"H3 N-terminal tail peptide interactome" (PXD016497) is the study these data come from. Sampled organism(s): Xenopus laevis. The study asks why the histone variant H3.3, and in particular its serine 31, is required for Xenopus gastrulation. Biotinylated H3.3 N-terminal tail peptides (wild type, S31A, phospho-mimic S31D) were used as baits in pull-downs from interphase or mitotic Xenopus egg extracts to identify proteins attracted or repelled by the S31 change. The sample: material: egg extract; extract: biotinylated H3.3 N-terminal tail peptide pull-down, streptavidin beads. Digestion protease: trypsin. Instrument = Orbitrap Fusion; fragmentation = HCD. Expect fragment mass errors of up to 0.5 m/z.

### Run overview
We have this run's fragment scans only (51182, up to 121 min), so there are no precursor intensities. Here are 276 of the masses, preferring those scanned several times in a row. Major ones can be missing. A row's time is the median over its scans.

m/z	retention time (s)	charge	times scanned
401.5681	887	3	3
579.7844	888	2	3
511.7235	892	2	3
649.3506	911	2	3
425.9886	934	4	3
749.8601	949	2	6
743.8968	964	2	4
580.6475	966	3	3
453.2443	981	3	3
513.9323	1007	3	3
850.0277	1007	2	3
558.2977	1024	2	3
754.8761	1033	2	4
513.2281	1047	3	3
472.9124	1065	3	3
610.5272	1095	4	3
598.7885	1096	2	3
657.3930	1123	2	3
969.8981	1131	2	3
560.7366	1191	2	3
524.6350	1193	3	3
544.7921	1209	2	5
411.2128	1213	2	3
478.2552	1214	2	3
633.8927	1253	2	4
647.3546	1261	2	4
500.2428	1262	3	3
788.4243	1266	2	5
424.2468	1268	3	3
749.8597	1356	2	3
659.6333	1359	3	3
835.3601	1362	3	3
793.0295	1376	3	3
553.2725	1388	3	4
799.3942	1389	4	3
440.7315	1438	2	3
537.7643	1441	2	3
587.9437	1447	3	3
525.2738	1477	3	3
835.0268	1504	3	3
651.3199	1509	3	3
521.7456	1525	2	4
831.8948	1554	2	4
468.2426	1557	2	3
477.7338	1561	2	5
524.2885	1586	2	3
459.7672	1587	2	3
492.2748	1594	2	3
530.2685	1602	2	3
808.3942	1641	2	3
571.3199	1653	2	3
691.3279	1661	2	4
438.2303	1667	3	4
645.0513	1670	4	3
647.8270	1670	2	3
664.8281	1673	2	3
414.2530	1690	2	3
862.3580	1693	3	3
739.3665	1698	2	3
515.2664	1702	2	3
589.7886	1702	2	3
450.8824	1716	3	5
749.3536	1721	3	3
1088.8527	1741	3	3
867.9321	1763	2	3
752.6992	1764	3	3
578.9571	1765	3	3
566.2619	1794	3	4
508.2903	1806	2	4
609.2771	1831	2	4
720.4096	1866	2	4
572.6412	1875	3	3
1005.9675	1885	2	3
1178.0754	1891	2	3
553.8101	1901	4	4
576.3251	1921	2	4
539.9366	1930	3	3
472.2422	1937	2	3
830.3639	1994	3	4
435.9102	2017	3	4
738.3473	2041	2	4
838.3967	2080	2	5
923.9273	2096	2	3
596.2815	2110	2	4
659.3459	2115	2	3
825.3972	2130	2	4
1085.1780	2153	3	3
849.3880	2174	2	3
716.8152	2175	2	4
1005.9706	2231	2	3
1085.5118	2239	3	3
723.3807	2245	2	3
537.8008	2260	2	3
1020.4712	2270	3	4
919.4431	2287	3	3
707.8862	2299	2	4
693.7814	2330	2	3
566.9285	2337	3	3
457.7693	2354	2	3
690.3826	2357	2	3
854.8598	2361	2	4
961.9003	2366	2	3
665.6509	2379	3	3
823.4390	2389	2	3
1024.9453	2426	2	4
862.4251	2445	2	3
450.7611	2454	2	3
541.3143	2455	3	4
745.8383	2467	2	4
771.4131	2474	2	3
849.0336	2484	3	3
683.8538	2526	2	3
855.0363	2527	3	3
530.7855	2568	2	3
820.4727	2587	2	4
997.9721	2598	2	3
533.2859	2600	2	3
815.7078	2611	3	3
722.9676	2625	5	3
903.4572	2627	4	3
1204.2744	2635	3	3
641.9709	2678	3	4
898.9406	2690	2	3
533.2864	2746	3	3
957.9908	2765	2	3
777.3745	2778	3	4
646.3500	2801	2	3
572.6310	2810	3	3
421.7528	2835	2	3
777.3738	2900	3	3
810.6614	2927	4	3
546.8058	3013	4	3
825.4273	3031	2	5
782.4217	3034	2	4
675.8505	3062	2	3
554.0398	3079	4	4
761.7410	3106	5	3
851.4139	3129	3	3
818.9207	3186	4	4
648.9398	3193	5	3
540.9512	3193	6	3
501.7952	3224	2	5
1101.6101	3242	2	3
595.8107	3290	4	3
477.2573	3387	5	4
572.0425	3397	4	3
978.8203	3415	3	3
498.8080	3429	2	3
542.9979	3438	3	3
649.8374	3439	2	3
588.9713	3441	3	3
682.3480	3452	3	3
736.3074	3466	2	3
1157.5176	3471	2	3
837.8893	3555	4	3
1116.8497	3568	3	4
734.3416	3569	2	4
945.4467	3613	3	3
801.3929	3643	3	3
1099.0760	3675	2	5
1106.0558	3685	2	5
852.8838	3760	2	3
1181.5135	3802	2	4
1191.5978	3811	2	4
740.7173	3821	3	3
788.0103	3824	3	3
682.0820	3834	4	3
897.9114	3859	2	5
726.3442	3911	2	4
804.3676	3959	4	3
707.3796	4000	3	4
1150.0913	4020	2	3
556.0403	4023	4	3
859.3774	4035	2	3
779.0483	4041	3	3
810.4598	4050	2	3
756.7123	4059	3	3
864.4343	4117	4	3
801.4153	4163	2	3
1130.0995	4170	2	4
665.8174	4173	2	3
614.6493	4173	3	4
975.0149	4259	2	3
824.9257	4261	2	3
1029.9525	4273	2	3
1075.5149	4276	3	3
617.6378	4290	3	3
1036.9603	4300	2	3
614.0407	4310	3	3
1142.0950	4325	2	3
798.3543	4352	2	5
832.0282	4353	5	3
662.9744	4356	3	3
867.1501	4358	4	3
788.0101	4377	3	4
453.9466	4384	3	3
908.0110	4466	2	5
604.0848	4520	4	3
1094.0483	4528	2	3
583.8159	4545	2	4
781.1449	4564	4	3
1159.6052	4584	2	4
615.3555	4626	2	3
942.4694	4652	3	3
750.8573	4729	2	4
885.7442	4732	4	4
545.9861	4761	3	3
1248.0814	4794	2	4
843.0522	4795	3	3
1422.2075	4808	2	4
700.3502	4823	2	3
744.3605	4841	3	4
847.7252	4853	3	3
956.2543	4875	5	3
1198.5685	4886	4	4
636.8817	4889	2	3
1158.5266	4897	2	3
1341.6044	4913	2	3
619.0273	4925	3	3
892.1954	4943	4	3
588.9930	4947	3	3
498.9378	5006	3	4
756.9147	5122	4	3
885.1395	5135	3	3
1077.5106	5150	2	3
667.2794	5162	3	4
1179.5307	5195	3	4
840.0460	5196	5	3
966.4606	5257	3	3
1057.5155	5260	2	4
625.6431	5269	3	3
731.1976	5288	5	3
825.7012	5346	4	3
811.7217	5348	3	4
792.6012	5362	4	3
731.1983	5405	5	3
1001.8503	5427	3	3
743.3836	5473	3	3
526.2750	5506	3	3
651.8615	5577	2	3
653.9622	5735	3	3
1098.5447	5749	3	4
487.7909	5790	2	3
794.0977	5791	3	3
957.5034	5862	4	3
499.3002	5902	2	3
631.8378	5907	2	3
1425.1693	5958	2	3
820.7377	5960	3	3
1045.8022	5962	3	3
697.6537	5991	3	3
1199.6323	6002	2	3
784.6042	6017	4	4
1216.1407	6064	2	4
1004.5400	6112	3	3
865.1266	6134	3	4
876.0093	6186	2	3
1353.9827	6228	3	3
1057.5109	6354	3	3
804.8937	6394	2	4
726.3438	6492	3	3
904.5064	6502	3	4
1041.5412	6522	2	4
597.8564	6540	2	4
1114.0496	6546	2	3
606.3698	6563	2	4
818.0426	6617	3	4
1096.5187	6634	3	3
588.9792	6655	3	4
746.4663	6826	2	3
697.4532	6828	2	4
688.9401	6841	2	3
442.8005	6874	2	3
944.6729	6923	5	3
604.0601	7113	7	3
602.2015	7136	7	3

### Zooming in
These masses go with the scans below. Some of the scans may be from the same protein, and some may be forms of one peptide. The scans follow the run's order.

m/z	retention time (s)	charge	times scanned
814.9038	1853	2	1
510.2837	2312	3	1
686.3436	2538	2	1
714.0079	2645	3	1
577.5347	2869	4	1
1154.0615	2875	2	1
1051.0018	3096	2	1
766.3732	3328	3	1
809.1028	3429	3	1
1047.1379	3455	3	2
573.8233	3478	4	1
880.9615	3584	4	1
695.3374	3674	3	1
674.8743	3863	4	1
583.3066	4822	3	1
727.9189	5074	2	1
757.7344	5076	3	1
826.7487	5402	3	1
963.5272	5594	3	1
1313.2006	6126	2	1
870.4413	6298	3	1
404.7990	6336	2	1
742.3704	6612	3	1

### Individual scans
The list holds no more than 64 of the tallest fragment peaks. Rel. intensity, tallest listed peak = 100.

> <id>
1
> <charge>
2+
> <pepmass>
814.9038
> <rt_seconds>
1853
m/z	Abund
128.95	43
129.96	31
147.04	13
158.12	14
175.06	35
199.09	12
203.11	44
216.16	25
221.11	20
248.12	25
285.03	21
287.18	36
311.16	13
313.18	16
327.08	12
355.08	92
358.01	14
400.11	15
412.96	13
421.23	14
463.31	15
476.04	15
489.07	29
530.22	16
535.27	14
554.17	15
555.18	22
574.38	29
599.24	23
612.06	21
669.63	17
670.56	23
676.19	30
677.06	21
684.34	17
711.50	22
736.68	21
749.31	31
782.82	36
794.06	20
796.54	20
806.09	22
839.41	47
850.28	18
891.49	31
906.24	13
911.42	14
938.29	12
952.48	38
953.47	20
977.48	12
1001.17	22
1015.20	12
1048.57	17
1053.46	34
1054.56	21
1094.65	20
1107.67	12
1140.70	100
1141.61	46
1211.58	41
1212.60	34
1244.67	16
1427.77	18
Proposed sequence: MASQASTLYSNNITK
Estimated probability: 99%
Source protein: NAD(P) transhydrogenase, mitochondrial (nnt.L, Q66J07)
Annotated peaks: 128.95 y1-H2O; 147.04 y1; 175.06 a2; 203.11 b2; 248.12 y2; 400.11 b4-H2O; 489.07 b5; 670.56 y12++; 676.19 y6; 749.31 y14++; 806.09 precursor-H2O++; 839.41 y7; 952.48 y8; 1053.46 y9; 1054.56 y9 M+1; 1140.70 y10; 1141.61 y10 M+1; 1211.58 y11; 1212.60 y11 M+1

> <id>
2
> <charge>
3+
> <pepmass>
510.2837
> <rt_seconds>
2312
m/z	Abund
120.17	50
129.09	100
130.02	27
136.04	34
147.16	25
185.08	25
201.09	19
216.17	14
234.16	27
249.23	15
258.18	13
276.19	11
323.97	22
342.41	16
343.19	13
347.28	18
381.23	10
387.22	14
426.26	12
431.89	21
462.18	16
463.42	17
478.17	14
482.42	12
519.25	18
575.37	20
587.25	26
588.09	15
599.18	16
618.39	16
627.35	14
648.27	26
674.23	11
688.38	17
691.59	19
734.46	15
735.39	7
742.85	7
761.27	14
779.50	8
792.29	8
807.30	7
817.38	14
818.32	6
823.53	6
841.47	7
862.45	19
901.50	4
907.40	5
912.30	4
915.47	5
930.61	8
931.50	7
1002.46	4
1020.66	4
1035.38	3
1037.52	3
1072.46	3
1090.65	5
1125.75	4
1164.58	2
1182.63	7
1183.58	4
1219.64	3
Proposed sequence: FKEGHLEIIDISK
Estimated probability: 99%
Source protein: Glutaredoxin-1 (XELAEV_18008060mg, A0A974E3Z5)
Annotated peaks: 120.17 F immonium; 129.09 y1-H2O; 147.16 y1; 216.17 y2-H2O; 234.16 y2; 258.18 b2-H2O; 276.19 b2; 347.28 y3; 387.22 b3-H2O; 462.18 b4 or y4; 478.17 b8++; 575.37 y5; 599.18 b5; 618.39 y11-H2O++; 627.35 y11++; 648.27 b11++; 688.38 y6; 691.59 y12++; 817.38 y7; 818.32 y7 M+1; 841.47 b7; 930.61 y8; 1164.58 b10-H2O; 1182.63 b10; 1183.58 b10 M+1

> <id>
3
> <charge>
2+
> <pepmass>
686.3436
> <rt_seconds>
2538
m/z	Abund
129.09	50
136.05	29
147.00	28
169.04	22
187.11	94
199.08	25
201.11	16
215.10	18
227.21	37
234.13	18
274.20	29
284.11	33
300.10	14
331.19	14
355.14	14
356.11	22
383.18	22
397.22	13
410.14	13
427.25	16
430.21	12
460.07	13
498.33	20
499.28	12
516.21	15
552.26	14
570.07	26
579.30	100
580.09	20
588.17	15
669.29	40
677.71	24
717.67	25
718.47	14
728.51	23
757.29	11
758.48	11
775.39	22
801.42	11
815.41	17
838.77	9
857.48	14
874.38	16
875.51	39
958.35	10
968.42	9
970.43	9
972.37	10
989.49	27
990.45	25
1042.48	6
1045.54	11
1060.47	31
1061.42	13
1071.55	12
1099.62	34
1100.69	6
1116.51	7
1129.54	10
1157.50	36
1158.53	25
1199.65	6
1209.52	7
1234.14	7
Proposed sequence: TLPADVQSYYSK
Estimated probability: 99%
Source protein: protein SCAF11 isoform X1 (scaf11.L, A0A1L8GYQ9)
Annotated peaks: 129.09 y1-H2O; 136.05 Y immonium; 147.00 y1; 187.11 a2; 215.10 b2; 234.13 y2; 284.11 a3; 355.14 a4; 383.18 b4; 397.22 y3; 498.33 b5; 579.30 y10++ or b6-H2O; 757.29 y6-H2O; 775.39 y6; 874.38 y7; 958.35 b9-NH3; 972.37 y8-NH3; 989.49 y8; 1042.48 y9-H2O; 1060.47 y9; 1061.42 y9 M+1; 1157.50 y10; 1158.53 y10 M+1

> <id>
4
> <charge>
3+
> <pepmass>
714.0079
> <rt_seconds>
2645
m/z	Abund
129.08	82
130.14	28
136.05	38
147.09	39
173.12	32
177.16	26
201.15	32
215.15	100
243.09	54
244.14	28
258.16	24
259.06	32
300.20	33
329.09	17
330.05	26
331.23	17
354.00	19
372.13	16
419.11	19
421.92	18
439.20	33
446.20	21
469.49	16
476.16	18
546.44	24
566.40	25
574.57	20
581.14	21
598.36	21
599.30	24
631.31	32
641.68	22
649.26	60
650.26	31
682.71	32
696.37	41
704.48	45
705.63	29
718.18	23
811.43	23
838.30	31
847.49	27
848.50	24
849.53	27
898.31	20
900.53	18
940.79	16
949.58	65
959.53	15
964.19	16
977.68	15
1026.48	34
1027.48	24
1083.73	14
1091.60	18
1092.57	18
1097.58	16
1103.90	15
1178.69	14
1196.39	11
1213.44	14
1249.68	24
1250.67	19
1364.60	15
Proposed sequence: LEGFEEADASNEAKPLYEK
Estimated probability: 99%
Source protein: LOC733419 protein (LOC733419, Q32NA9)
Annotated peaks: 129.08 y1-H2O; 136.05 Y immonium; 147.09 y1; 215.15 a2; 243.09 b2; 258.16 y2-H2O; 300.20 b3; 439.20 y3; 446.20 b8++; 546.44 y9++; 631.31 y5-H2O; 649.26 y5; 650.26 y5 M+1; 682.71 y12++ or b13++; 847.49 y15++; 848.50 y7; 949.58 y17++; 959.53 y8-H2O; 1091.60 y9; 1178.69 y10; 1249.68 y11; 1250.67 y11 M+1; 1364.60 y12

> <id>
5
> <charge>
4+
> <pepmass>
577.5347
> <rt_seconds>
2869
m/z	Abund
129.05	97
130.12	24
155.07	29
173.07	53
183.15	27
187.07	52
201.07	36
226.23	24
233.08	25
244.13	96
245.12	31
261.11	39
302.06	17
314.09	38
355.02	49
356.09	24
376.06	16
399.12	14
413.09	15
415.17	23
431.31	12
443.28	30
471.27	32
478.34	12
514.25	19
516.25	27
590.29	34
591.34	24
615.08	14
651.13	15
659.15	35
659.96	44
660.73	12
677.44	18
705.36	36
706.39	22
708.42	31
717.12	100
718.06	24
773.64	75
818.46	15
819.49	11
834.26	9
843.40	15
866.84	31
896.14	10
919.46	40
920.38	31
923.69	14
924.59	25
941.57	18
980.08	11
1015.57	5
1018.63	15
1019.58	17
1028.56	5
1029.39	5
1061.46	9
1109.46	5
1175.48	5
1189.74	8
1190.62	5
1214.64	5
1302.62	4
Proposed sequence: EAMEDGEIDGNKVTLDFAKPK
Estimated probability: 99%
Source protein: Nucleolin (ncl, P20397)
Annotated peaks: 129.05 y1-H2O; 173.07 a2; 183.15 b2-H2O; 201.07 b2; 226.23 y2-H2O; 244.13 y2; 314.09 b3-H2O; 443.28 y4; 478.34 y13+++; 516.25 y14+++; 590.29 y5; 659.15 y12++; 705.36 y6; 717.12 y13++; 773.64 y14++; 818.46 y7; 866.84 y16++; 919.46 y8; 1018.63 y9; 1029.39 b10-H2O

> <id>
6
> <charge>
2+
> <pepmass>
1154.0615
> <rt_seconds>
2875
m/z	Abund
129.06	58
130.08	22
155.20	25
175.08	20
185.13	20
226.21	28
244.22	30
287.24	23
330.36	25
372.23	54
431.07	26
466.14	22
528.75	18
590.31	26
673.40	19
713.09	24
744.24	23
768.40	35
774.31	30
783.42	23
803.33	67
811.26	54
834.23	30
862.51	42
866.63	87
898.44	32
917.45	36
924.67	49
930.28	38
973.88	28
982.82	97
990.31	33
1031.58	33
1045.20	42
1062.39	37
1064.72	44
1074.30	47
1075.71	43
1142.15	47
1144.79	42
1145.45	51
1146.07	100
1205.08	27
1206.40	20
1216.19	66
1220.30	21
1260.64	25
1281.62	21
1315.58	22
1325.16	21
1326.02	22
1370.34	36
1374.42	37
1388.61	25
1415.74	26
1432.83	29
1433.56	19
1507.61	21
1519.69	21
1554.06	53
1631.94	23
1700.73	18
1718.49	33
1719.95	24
The same neutral mass as scan 5, in a different charge state and at about the same time. Recurring here: that scan's y2, y5 and y16++.
Proposed sequence: EAMEDGEIDGNKVTLDFAKPK
Estimated probability: 90%
Source protein: Nucleolin (ncl, P20397)
Annotated peaks: 129.06 y1-H2O; 226.21 y2-H2O; 244.22 y2; 372.23 y3; 590.31 y5; 744.24 b7-H2O; 866.63 y16++; 990.31 b9; 1145.45 precursor-H2O++; 1260.64 y11; 1388.61 b13; 1415.74 y13-NH3; 1432.83 y13; 1700.73 b16-NH3

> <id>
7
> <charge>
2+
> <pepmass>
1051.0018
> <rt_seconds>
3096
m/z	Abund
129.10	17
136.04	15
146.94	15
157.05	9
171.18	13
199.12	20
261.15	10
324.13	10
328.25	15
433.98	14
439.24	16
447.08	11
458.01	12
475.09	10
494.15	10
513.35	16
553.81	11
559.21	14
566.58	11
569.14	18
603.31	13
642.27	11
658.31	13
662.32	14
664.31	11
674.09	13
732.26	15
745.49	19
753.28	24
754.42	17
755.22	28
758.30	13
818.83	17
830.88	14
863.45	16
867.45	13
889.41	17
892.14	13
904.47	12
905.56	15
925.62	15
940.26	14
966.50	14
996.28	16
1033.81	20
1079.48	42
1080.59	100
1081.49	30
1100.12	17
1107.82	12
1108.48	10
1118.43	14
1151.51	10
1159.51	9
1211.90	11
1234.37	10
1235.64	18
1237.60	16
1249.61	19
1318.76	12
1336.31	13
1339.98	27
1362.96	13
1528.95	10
Proposed sequence: GVSVSSSNM(ox)GVPDISGSVYNK at M+1
Estimated probability: 90%
Source protein: Ubiquitin-associated protein 2 isoform X1 (ubap2.S, A0A8J0U316)
Annotated peaks: 129.10 a2 or y1-H2O; 136.04 Y immonium; 146.94 y1; 157.05 b2; 261.15 y2; 867.45 y8; 904.47 b10-H2O; 1079.48 y10; 1118.43 b12; 1235.64 y12

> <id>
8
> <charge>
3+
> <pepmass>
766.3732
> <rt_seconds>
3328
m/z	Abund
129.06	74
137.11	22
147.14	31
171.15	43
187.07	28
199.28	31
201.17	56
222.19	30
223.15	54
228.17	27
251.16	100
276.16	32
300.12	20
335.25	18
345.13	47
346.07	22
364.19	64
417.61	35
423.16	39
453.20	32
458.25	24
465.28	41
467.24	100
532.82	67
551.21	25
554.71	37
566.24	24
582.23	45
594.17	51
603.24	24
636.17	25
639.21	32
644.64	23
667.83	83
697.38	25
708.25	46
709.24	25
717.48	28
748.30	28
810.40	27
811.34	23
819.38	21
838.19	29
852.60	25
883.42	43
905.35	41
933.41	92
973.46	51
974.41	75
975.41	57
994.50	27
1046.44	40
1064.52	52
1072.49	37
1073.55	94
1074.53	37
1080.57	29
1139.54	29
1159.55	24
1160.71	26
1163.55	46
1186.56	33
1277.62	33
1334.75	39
Proposed sequence: no peptide assigned

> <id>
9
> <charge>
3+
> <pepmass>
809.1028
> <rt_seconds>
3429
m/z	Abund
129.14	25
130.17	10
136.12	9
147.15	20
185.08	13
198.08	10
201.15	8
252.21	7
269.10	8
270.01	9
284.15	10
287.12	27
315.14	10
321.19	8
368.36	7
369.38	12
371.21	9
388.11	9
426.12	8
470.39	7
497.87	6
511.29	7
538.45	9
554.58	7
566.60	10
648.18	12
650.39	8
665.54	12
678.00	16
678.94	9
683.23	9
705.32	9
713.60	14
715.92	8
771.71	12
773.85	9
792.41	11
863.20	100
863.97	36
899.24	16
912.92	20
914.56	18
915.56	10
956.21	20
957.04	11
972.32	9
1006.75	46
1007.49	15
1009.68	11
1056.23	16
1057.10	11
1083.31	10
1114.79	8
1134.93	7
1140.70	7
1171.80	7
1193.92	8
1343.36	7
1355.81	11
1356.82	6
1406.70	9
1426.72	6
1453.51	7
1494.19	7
Proposed sequence: GTGVVTSVPSDAPDDIAALRDLKK
Estimated probability: 90%
Source protein: Leucine--tRNA ligase, cytoplasmic (lars1.L, Q6AX83)
Annotated peaks: 129.14 y1-H2O; 147.15 y1; 198.08 b3-H2O; 252.21 y4++; 287.12 a4; 315.14 b4; 371.21 y3-NH3; 388.11 y3; 678.00 y12++; 683.23 b8-H2O; 713.60 y13++; 863.20 y16++; 912.92 y17++; 914.56 y8; 915.56 y8 M+1; 956.21 y18++; 1006.75 y19++; 1009.68 y9-H2O; 1056.23 y20++

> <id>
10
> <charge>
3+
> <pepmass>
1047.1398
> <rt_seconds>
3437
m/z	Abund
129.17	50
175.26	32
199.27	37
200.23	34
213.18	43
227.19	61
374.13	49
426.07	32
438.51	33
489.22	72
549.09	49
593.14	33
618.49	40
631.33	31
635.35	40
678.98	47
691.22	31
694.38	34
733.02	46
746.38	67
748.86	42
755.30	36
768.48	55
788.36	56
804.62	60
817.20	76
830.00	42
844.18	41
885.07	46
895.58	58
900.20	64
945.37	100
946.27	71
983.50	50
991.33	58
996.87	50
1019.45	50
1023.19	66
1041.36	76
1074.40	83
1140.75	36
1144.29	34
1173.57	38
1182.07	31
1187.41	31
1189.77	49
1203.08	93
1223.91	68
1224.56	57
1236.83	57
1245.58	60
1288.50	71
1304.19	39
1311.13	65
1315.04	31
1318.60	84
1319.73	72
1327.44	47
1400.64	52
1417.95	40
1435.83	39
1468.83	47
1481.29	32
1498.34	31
Proposed sequence: not identified

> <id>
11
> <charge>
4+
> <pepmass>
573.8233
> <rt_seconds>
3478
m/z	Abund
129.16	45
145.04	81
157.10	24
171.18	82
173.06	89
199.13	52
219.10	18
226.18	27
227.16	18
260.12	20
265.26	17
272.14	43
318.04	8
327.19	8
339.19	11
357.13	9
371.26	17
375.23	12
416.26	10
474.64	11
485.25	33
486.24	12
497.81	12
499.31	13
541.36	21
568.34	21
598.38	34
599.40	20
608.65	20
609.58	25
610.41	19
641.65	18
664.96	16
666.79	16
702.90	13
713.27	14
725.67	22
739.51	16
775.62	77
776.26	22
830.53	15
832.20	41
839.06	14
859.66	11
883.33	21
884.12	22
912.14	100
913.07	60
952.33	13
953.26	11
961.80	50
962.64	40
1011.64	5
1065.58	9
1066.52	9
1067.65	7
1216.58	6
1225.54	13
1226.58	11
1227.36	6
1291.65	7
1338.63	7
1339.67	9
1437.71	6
Proposed sequence: TAVVVGCITDDVRIHDIPKLK
Estimated probability: 99%
Source protein: Large ribosomal subunit protein uL15/eL18 domain-containing protein (XELAEV_18035926mg, A0A974CHT5)
Annotated peaks: 129.16 y1-H2O; 145.04 a2; 173.06 b2; 260.12 y2; 272.14 b3; 357.13 y6++; 371.26 b4 or y3-NH3; 485.25 y4; 486.24 y4 M+1; 499.31 a6; 598.38 y5; 608.65 y16+++; 641.65 y17+++; 775.62 y13++; 832.20 y14++; 839.06 b16-H2O++; 883.33 y15++; 912.14 y16++; 961.80 y17++

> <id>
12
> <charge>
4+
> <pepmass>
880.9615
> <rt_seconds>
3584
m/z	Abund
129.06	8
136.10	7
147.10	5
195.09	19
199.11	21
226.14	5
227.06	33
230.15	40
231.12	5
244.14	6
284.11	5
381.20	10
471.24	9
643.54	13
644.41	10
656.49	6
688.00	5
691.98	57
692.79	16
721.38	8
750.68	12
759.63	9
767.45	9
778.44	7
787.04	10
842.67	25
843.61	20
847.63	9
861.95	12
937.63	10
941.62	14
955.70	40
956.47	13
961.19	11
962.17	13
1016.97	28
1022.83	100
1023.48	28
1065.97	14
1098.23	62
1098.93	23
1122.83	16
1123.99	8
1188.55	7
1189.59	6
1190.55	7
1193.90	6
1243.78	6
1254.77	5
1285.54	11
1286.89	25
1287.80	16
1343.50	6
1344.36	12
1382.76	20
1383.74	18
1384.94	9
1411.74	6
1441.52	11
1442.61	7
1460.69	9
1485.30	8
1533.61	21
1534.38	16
Proposed sequence: TQPEPSPVLSQLSQRPQHQPPPGLESFSPQVK
Estimated probability: 90%
Source protein: Ubiquitin-associated protein 2 isoform X1 (ubap2.S, A0A8J0U316)
Annotated peaks: 129.06 y1-H2O; 147.10 y1; 230.15 b2; 471.24 y4; 643.54 y12++; 691.98 y13++; 778.44 b21+++; 961.19 y26+++; 1022.83 y28+++; 1098.23 y30+++; 1122.83 y20++; 1188.55 y11; 1285.54 y12; 1286.89 y23++; 1343.50 y24++; 1382.76 y13; 1383.74 y13 M+1; 1441.52 y26++; 1533.61 y28++

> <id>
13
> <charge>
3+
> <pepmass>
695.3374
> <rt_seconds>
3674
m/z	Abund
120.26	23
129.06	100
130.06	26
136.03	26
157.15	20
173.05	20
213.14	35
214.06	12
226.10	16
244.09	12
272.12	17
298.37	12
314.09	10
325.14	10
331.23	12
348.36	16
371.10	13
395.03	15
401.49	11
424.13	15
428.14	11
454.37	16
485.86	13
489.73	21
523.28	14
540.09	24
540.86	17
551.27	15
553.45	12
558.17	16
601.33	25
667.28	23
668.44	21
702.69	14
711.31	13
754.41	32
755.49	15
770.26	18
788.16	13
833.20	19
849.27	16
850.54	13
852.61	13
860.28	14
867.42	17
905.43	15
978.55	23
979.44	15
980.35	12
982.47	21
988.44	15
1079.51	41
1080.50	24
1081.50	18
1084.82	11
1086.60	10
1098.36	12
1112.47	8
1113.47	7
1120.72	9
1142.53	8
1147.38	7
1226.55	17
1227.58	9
Proposed sequence: GVSVSSSNMGVPDISGSVYNK
Estimated probability: 99%
Source protein: Ubiquitin-associated protein 2 isoform X1 (ubap2.S, A0A8J0U316)
Annotated peaks: 129.06 a2 or y1-H2O; 136.03 Y immonium; 157.15 b2; 226.10 b3-H2O; 244.09 b3; 325.14 b4-H2O; 424.13 y3; 523.28 y4; 667.28 y6; 754.41 y7; 755.49 y7 M+1; 849.27 b9; 867.42 y8; 982.47 y9; 1079.51 y10; 1080.50 y10 M+1

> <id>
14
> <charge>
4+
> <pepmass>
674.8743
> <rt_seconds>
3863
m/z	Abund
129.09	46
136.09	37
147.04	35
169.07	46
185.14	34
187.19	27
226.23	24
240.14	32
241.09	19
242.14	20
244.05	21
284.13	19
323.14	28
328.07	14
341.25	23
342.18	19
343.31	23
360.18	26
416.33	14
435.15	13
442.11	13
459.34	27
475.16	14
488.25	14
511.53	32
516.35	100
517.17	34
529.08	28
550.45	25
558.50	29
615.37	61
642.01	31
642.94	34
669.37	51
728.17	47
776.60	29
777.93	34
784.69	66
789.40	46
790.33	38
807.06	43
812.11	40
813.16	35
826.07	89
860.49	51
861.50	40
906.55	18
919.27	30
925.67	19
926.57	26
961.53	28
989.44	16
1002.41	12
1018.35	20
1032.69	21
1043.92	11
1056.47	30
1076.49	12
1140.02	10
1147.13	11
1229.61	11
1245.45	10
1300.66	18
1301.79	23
Proposed sequence: KDKYSLPGNLLAPGVSPVASSVGVGQR
Estimated probability: 99%
Source protein: Transcription factor Sox-3-A (sox3-a, P55863)
Annotated peaks: 136.09 Y immonium; 244.05 b2; 360.18 y3; 459.34 y4; 516.35 y5; 517.17 y5 M+1; 529.08 y11++; 615.37 y6; 728.17 b14++; 777.93 b15++; 789.40 y8; 812.11 b16-H2O++; 860.49 y9; 919.27 b18++; 1032.69 b21-H2O++; 1056.47 y11; 1229.61 b11; 1300.66 b12

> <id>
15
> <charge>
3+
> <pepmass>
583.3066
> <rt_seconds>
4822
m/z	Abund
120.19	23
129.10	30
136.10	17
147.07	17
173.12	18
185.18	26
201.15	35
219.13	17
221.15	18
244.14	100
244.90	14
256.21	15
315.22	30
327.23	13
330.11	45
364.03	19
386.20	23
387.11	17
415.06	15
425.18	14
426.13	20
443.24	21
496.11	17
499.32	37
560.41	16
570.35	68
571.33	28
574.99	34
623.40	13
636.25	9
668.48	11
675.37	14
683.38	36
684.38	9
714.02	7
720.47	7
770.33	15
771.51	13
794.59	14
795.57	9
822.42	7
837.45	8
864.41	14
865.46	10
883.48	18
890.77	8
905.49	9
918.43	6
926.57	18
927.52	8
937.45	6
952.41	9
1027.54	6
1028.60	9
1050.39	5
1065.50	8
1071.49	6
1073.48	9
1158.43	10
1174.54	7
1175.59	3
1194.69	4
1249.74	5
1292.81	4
Proposed sequence: SGGQIMTFDQLALAAPK
Estimated probability: 99%
Source protein: Large ribosomal subunit protein uL15/eL18 domain-containing protein (XELAEV_18035926mg, A0A974CHT5)
Annotated peaks: 120.19 F immonium; 129.10 y1-H2O; 147.07 y1; 244.14 y2; 315.22 y3; 330.11 b4; 386.20 y4; 425.18 b5-H2O; 426.13 b5-NH3; 443.24 b5; 499.32 y5; 570.35 y6; 571.33 y6 M+1; 675.37 b7; 683.38 y7; 684.38 y7 M+1; 926.57 y9; 927.52 y9 M+1; 937.45 b9; 1065.50 b10; 1073.48 y10; 1174.54 y11; 1175.59 y11 M+1; 1249.74 b12

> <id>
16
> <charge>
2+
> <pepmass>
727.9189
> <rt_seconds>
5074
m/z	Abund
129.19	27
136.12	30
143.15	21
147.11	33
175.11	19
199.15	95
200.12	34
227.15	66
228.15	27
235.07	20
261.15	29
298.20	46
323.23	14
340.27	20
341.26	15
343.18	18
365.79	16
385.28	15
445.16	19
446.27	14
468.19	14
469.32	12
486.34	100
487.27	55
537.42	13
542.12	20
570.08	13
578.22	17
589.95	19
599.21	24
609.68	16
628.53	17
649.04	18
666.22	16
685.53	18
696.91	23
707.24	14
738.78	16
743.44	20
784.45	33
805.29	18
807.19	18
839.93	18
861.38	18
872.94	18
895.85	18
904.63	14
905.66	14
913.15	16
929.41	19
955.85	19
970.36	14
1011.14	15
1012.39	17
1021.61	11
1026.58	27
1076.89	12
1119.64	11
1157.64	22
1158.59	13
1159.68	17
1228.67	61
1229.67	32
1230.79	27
Proposed sequence: IIAMELNALPELK
Estimated probability: 99%
Source protein: Leucine--tRNA ligase, cytoplasmic (lars1.L, Q6AX83)
Annotated peaks: 129.19 y1-H2O; 147.11 y1; 199.15 a2; 227.15 b2; 298.20 b3; 486.34 y4; 784.45 y7; 1026.58 y9; 1157.64 y10; 1158.59 y10 M+1; 1228.67 y11; 1229.67 y11 M+1

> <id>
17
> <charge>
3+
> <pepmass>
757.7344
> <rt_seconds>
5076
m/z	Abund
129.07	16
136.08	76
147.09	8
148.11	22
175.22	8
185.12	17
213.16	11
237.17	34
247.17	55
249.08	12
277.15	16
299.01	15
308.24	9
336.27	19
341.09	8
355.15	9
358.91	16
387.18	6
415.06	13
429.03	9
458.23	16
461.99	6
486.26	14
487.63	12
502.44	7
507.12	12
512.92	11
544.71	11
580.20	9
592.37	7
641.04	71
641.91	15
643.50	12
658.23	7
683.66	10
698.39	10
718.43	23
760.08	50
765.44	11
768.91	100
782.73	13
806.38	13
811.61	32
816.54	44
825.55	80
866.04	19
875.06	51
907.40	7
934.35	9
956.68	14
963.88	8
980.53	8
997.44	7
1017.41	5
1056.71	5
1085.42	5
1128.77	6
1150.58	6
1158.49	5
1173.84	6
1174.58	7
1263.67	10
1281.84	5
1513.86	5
Proposed sequence: VHVADNGLKTDIGDTLVYIVE
Estimated probability: 98%
Source protein: Leucine--tRNA ligase, cytoplasmic (lars1.L, Q6AX83)
Annotated peaks: 136.08 Y immonium; 148.11 y1; 237.17 b2; 247.17 y2; 308.24 a3; 336.27 b3; 512.92 b15+++; 718.43 b14++; 760.08 b15-H2O++; 768.91 b15++; 806.38 b8; 816.54 b16-H2O++; 825.55 b16++; 866.04 b17-H2O++; 875.06 b17++; 956.68 b18++; 1150.58 b11; 1263.67 b12

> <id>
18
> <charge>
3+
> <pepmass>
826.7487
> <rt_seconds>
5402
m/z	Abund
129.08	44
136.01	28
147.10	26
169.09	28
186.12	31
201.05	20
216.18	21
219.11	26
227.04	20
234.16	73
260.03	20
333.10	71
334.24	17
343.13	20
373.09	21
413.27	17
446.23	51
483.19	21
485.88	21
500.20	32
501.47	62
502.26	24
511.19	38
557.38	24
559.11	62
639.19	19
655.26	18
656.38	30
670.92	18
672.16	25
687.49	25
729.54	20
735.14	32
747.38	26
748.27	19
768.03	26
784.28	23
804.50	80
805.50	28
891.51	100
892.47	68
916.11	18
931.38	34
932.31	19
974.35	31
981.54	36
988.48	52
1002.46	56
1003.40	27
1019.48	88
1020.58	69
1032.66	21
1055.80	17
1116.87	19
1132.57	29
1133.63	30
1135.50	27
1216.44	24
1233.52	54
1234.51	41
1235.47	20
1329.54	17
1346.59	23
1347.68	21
Proposed sequence: ANADGVQGNFSGDLLQSGGMLIVSK
Estimated probability: 99%
Source protein: Prostamide/prostaglandin F synthase (prxl2b, Q6AZG8)
Annotated peaks: 129.08 y1-H2O; 147.10 y1; 169.09 b2-NH3; 186.12 b2; 216.18 y2-H2O; 234.16 y2; 333.10 y3; 446.23 y4; 511.19 b6-NH3; 639.19 b7-NH3; 656.38 b7; 747.38 y7; 804.50 y8; 805.50 y8 M+1; 891.51 y9; 892.47 y9 M+1; 974.35 b10; 1002.46 y10-NH3; 1003.40 y10-NH3 M+1; 1019.48 y10; 1020.58 y10 M+1; 1132.57 y11; 1216.44 b13-NH3; 1233.52 b13; 1234.51 b13 M+1; 1329.54 b14-NH3; 1346.59 b14; 1347.68 b14 M+1

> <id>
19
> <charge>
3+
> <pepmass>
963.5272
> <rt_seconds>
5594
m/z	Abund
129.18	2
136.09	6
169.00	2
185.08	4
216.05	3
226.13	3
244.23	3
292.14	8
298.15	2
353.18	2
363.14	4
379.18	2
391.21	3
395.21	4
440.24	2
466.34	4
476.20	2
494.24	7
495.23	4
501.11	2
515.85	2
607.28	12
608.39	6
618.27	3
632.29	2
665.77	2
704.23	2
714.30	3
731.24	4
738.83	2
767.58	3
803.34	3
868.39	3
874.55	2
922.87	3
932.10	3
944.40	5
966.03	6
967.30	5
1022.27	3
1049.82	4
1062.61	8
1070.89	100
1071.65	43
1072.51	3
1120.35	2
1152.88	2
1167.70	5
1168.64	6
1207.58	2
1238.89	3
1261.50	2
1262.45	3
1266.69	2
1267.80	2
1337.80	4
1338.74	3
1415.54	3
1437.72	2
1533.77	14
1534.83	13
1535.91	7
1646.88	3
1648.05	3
Proposed sequence: IAYQSSVPPAEVLPVAVSLVTNGHNGIR
Estimated probability: 90%
Source protein: Ubiquitin-associated protein 2 isoform X1 (ubap2.S, A0A8J0U316)
Annotated peaks: 136.09 Y immonium; 185.08 b2; 476.20 b4; 632.29 b6-H2O; 731.24 b7-H2O; 868.39 y8; 967.30 y9; 1022.27 y20++; 1062.61 y10-H2O; 1070.89 y21++; 1120.35 y22++; 1167.70 y11; 1266.69 y12; 1533.77 y15; 1534.83 y15 M+1; 1646.88 y16; 1648.05 y16 M+1

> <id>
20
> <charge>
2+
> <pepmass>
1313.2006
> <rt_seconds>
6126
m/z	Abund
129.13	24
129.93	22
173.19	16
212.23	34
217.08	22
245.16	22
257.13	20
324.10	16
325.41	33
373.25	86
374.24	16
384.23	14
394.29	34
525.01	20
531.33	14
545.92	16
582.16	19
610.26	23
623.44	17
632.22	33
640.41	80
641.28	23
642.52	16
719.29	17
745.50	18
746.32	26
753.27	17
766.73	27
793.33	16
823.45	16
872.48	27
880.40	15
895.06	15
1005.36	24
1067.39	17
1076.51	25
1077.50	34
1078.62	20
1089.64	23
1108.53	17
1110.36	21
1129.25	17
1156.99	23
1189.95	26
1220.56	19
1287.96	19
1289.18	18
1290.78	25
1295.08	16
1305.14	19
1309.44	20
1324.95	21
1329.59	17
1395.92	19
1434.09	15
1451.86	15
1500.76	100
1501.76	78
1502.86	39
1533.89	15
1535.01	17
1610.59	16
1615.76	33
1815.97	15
Proposed sequence: MLQLPNLSLDPLTISTQQTQQQK
Estimated probability: 90%
Source protein: Ubiquitin-associated protein 2 isoform X1 (ubap2.S, A0A8J0U316)
Annotated peaks: 129.13 y1-H2O; 217.08 a2; 245.16 b2; 257.13 y2-H2O; 373.25 b3; 374.24 b3 M+1; 531.33 y4; 632.22 y5; 793.33 b7-NH3; 880.40 b8-NH3; 1076.51 y9; 1108.53 b10-NH3; 1290.78 y11; 1500.76 y13; 1501.76 y13 M+1; 1615.76 y14; 1815.97 y16

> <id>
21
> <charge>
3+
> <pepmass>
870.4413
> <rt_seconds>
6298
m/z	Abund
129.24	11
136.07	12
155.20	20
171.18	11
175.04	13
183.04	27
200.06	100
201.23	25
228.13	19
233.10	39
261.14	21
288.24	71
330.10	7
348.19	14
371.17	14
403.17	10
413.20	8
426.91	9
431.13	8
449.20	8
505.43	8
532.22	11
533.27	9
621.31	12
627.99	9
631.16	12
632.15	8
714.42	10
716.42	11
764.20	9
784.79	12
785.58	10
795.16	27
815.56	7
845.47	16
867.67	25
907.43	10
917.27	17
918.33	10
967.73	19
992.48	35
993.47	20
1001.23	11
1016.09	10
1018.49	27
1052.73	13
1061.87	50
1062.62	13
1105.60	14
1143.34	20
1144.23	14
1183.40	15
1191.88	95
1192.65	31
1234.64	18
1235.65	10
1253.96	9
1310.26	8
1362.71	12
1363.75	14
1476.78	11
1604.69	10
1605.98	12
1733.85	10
Proposed sequence: NIPYSTTVEELQEIFENAKDIR
Estimated probability: 99%
Source protein: Nucleolin (ncl, P20397)
Annotated peaks: 136.07 Y immonium; 175.04 y1; 200.06 a2; 228.13 b2; 288.24 y2; 403.17 y3; 716.42 y6; 845.47 y7; 867.67 y14++; 917.27 y15++; 967.73 y16++; 992.48 y8; 993.47 y8 M+1; 1018.49 y17++; 1052.73 y18-H2O++; 1061.87 y18++; 1105.60 y9; 1143.34 y19++; 1191.88 y20++; 1234.64 y10; 1235.65 y10 M+1; 1362.71 y11; 1604.69 y13; 1733.85 y14

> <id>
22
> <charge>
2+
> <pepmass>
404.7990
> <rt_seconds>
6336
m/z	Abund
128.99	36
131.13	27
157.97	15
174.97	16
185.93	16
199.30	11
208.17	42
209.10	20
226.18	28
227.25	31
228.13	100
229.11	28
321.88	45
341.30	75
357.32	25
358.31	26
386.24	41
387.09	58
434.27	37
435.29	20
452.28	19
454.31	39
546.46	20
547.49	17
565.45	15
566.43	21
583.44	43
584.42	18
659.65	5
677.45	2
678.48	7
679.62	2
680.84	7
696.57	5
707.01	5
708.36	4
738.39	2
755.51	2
Proposed sequence: no reliable match

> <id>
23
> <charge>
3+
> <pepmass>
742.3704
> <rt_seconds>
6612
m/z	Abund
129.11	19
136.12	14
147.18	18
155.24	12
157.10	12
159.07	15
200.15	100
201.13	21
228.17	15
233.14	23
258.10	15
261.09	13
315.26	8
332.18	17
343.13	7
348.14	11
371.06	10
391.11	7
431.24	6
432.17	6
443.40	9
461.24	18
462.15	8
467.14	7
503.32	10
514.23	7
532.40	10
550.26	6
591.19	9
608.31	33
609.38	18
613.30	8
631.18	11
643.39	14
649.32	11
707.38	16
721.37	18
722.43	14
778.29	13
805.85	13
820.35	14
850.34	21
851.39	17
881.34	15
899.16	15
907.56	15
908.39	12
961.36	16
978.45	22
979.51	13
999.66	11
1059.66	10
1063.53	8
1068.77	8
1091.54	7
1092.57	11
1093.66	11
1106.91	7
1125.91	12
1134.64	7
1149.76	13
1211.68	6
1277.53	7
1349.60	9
Against scan 21, this peptide measures about 384.21 Da lighter. Shared peaks include that scan's b2. Moved by the same mass: that scan's y6 to 332.18 (y3 here), y7 to 461.24 (y4 here), y8 to 608.31 (y5 here), y9 to 721.37 (y6 here), y10 to 850.34 (y7 here).
Proposed sequence: NIPYSTTVEELQEIFENAK
Estimated probability: 99%
Source protein: Nucleolin (ncl, P20397)
Annotated peaks: 129.11 y1-H2O; 136.12 Y immonium; 147.18 y1; 200.15 a2 or y2-H2O; 228.17 b2; 315.26 y3-NH3; 332.18 y3; 461.24 y4; 462.15 y4 M+1; 503.32 b9++; 608.31 y5; 609.38 y5 M+1; 721.37 y6; 850.34 y7; 978.45 y8; 979.51 y8 M+1; 999.66 y17++; 1091.54 y9; 1134.64 b10; 1349.60 y11

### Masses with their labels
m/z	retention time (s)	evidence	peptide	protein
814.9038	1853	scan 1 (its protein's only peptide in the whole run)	MASQASTLYSNNITK	nnt.L (rests on one peptide)
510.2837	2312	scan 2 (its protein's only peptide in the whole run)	FKEGHLEIIDISK	Glutaredoxin-1 (A0A974E3Z5) (rests on one peptide)
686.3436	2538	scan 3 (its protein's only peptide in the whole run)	TLPADVQSYYSK	scaf11.L (rests on one peptide)
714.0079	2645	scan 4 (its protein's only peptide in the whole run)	LEGFEEADASNEAKPLYEK	LOC733419 protein (Q32NA9) (rests on one peptide)
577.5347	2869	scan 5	EAMEDGEIDGNKVTLDFAKPK	ncl
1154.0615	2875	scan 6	EAMEDGEIDGNKVTLDFAKPK	ncl
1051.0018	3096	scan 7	GVSVSSSNM(ox)GVPDISGSVYNK at M+1	ubap2.S
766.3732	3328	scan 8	unlabelled	-
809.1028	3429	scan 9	GTGVVTSVPSDAPDDIAALRDLKK	lars1.L
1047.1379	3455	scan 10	unlabelled	-
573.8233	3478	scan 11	TAVVVGCITDDVRIHDIPKLK	Large ribosomal subunit protein uL15/eL18 domain-containing protein (A0A974CHT5)
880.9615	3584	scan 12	TQPEPSPVLSQLSQRPQHQPPPGLESFSPQVK	ubap2.S
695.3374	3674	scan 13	GVSVSSSNMGVPDISGSVYNK	ubap2.S
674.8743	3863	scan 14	KDKYSLPGNLLAPGVSPVASSVGVGQR	sox3-a
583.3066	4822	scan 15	SGGQIMTFDQLALAAPK	Large ribosomal subunit protein uL15/eL18 domain-containing protein (A0A974CHT5)
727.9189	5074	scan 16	IIAMELNALPELK	lars1.L
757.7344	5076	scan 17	VHVADNGLKTDIGDTLVYIVE	lars1.L
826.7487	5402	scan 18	ANADGVQGNFSGDLLQSGGMLIVSK	prxl2b
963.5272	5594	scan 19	IAYQSSVPPAEVLPVAVSLVTNGHNGIR	ubap2.S
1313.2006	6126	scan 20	MLQLPNLSLDPLTISTQQTQQQK	ubap2.S
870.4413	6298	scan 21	NIPYSTTVEELQEIFENAKDIR	ncl
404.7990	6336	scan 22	unlabelled	-
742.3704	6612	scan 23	NIPYSTTVEELQEIFENAK	ncl

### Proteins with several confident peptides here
- Scans 5, 6, 21 and 23: 3 peptides of Nucleolin (ncl, P20397). These scans cover residues 331-352 and 559-579 of its 651 residues.
- Scans 7, 12, 13, 19 and 20: 4 peptides of Ubiquitin-associated protein 2 isoform X1 (ubap2.S, A0A8J0U316). These scans cover residues 472-503, 519-541, 674-701 and 1080-1100 of its 1197 residues.
- Scans 9, 16 and 17: 3 peptides of Leucine--tRNA ligase, cytoplasmic (lars1.L, Q6AX83). These scans cover residues 387-410, 973-985 and 1158-1178 of its 1178 residues.
- Scans 11 and 15: 2 peptides of Large ribosomal subunit protein uL15/eL18 domain-containing protein (XELAEV_18035926mg, A0A974CHT5). These scans cover residues 124-144 and 161-177 of its 233 residues.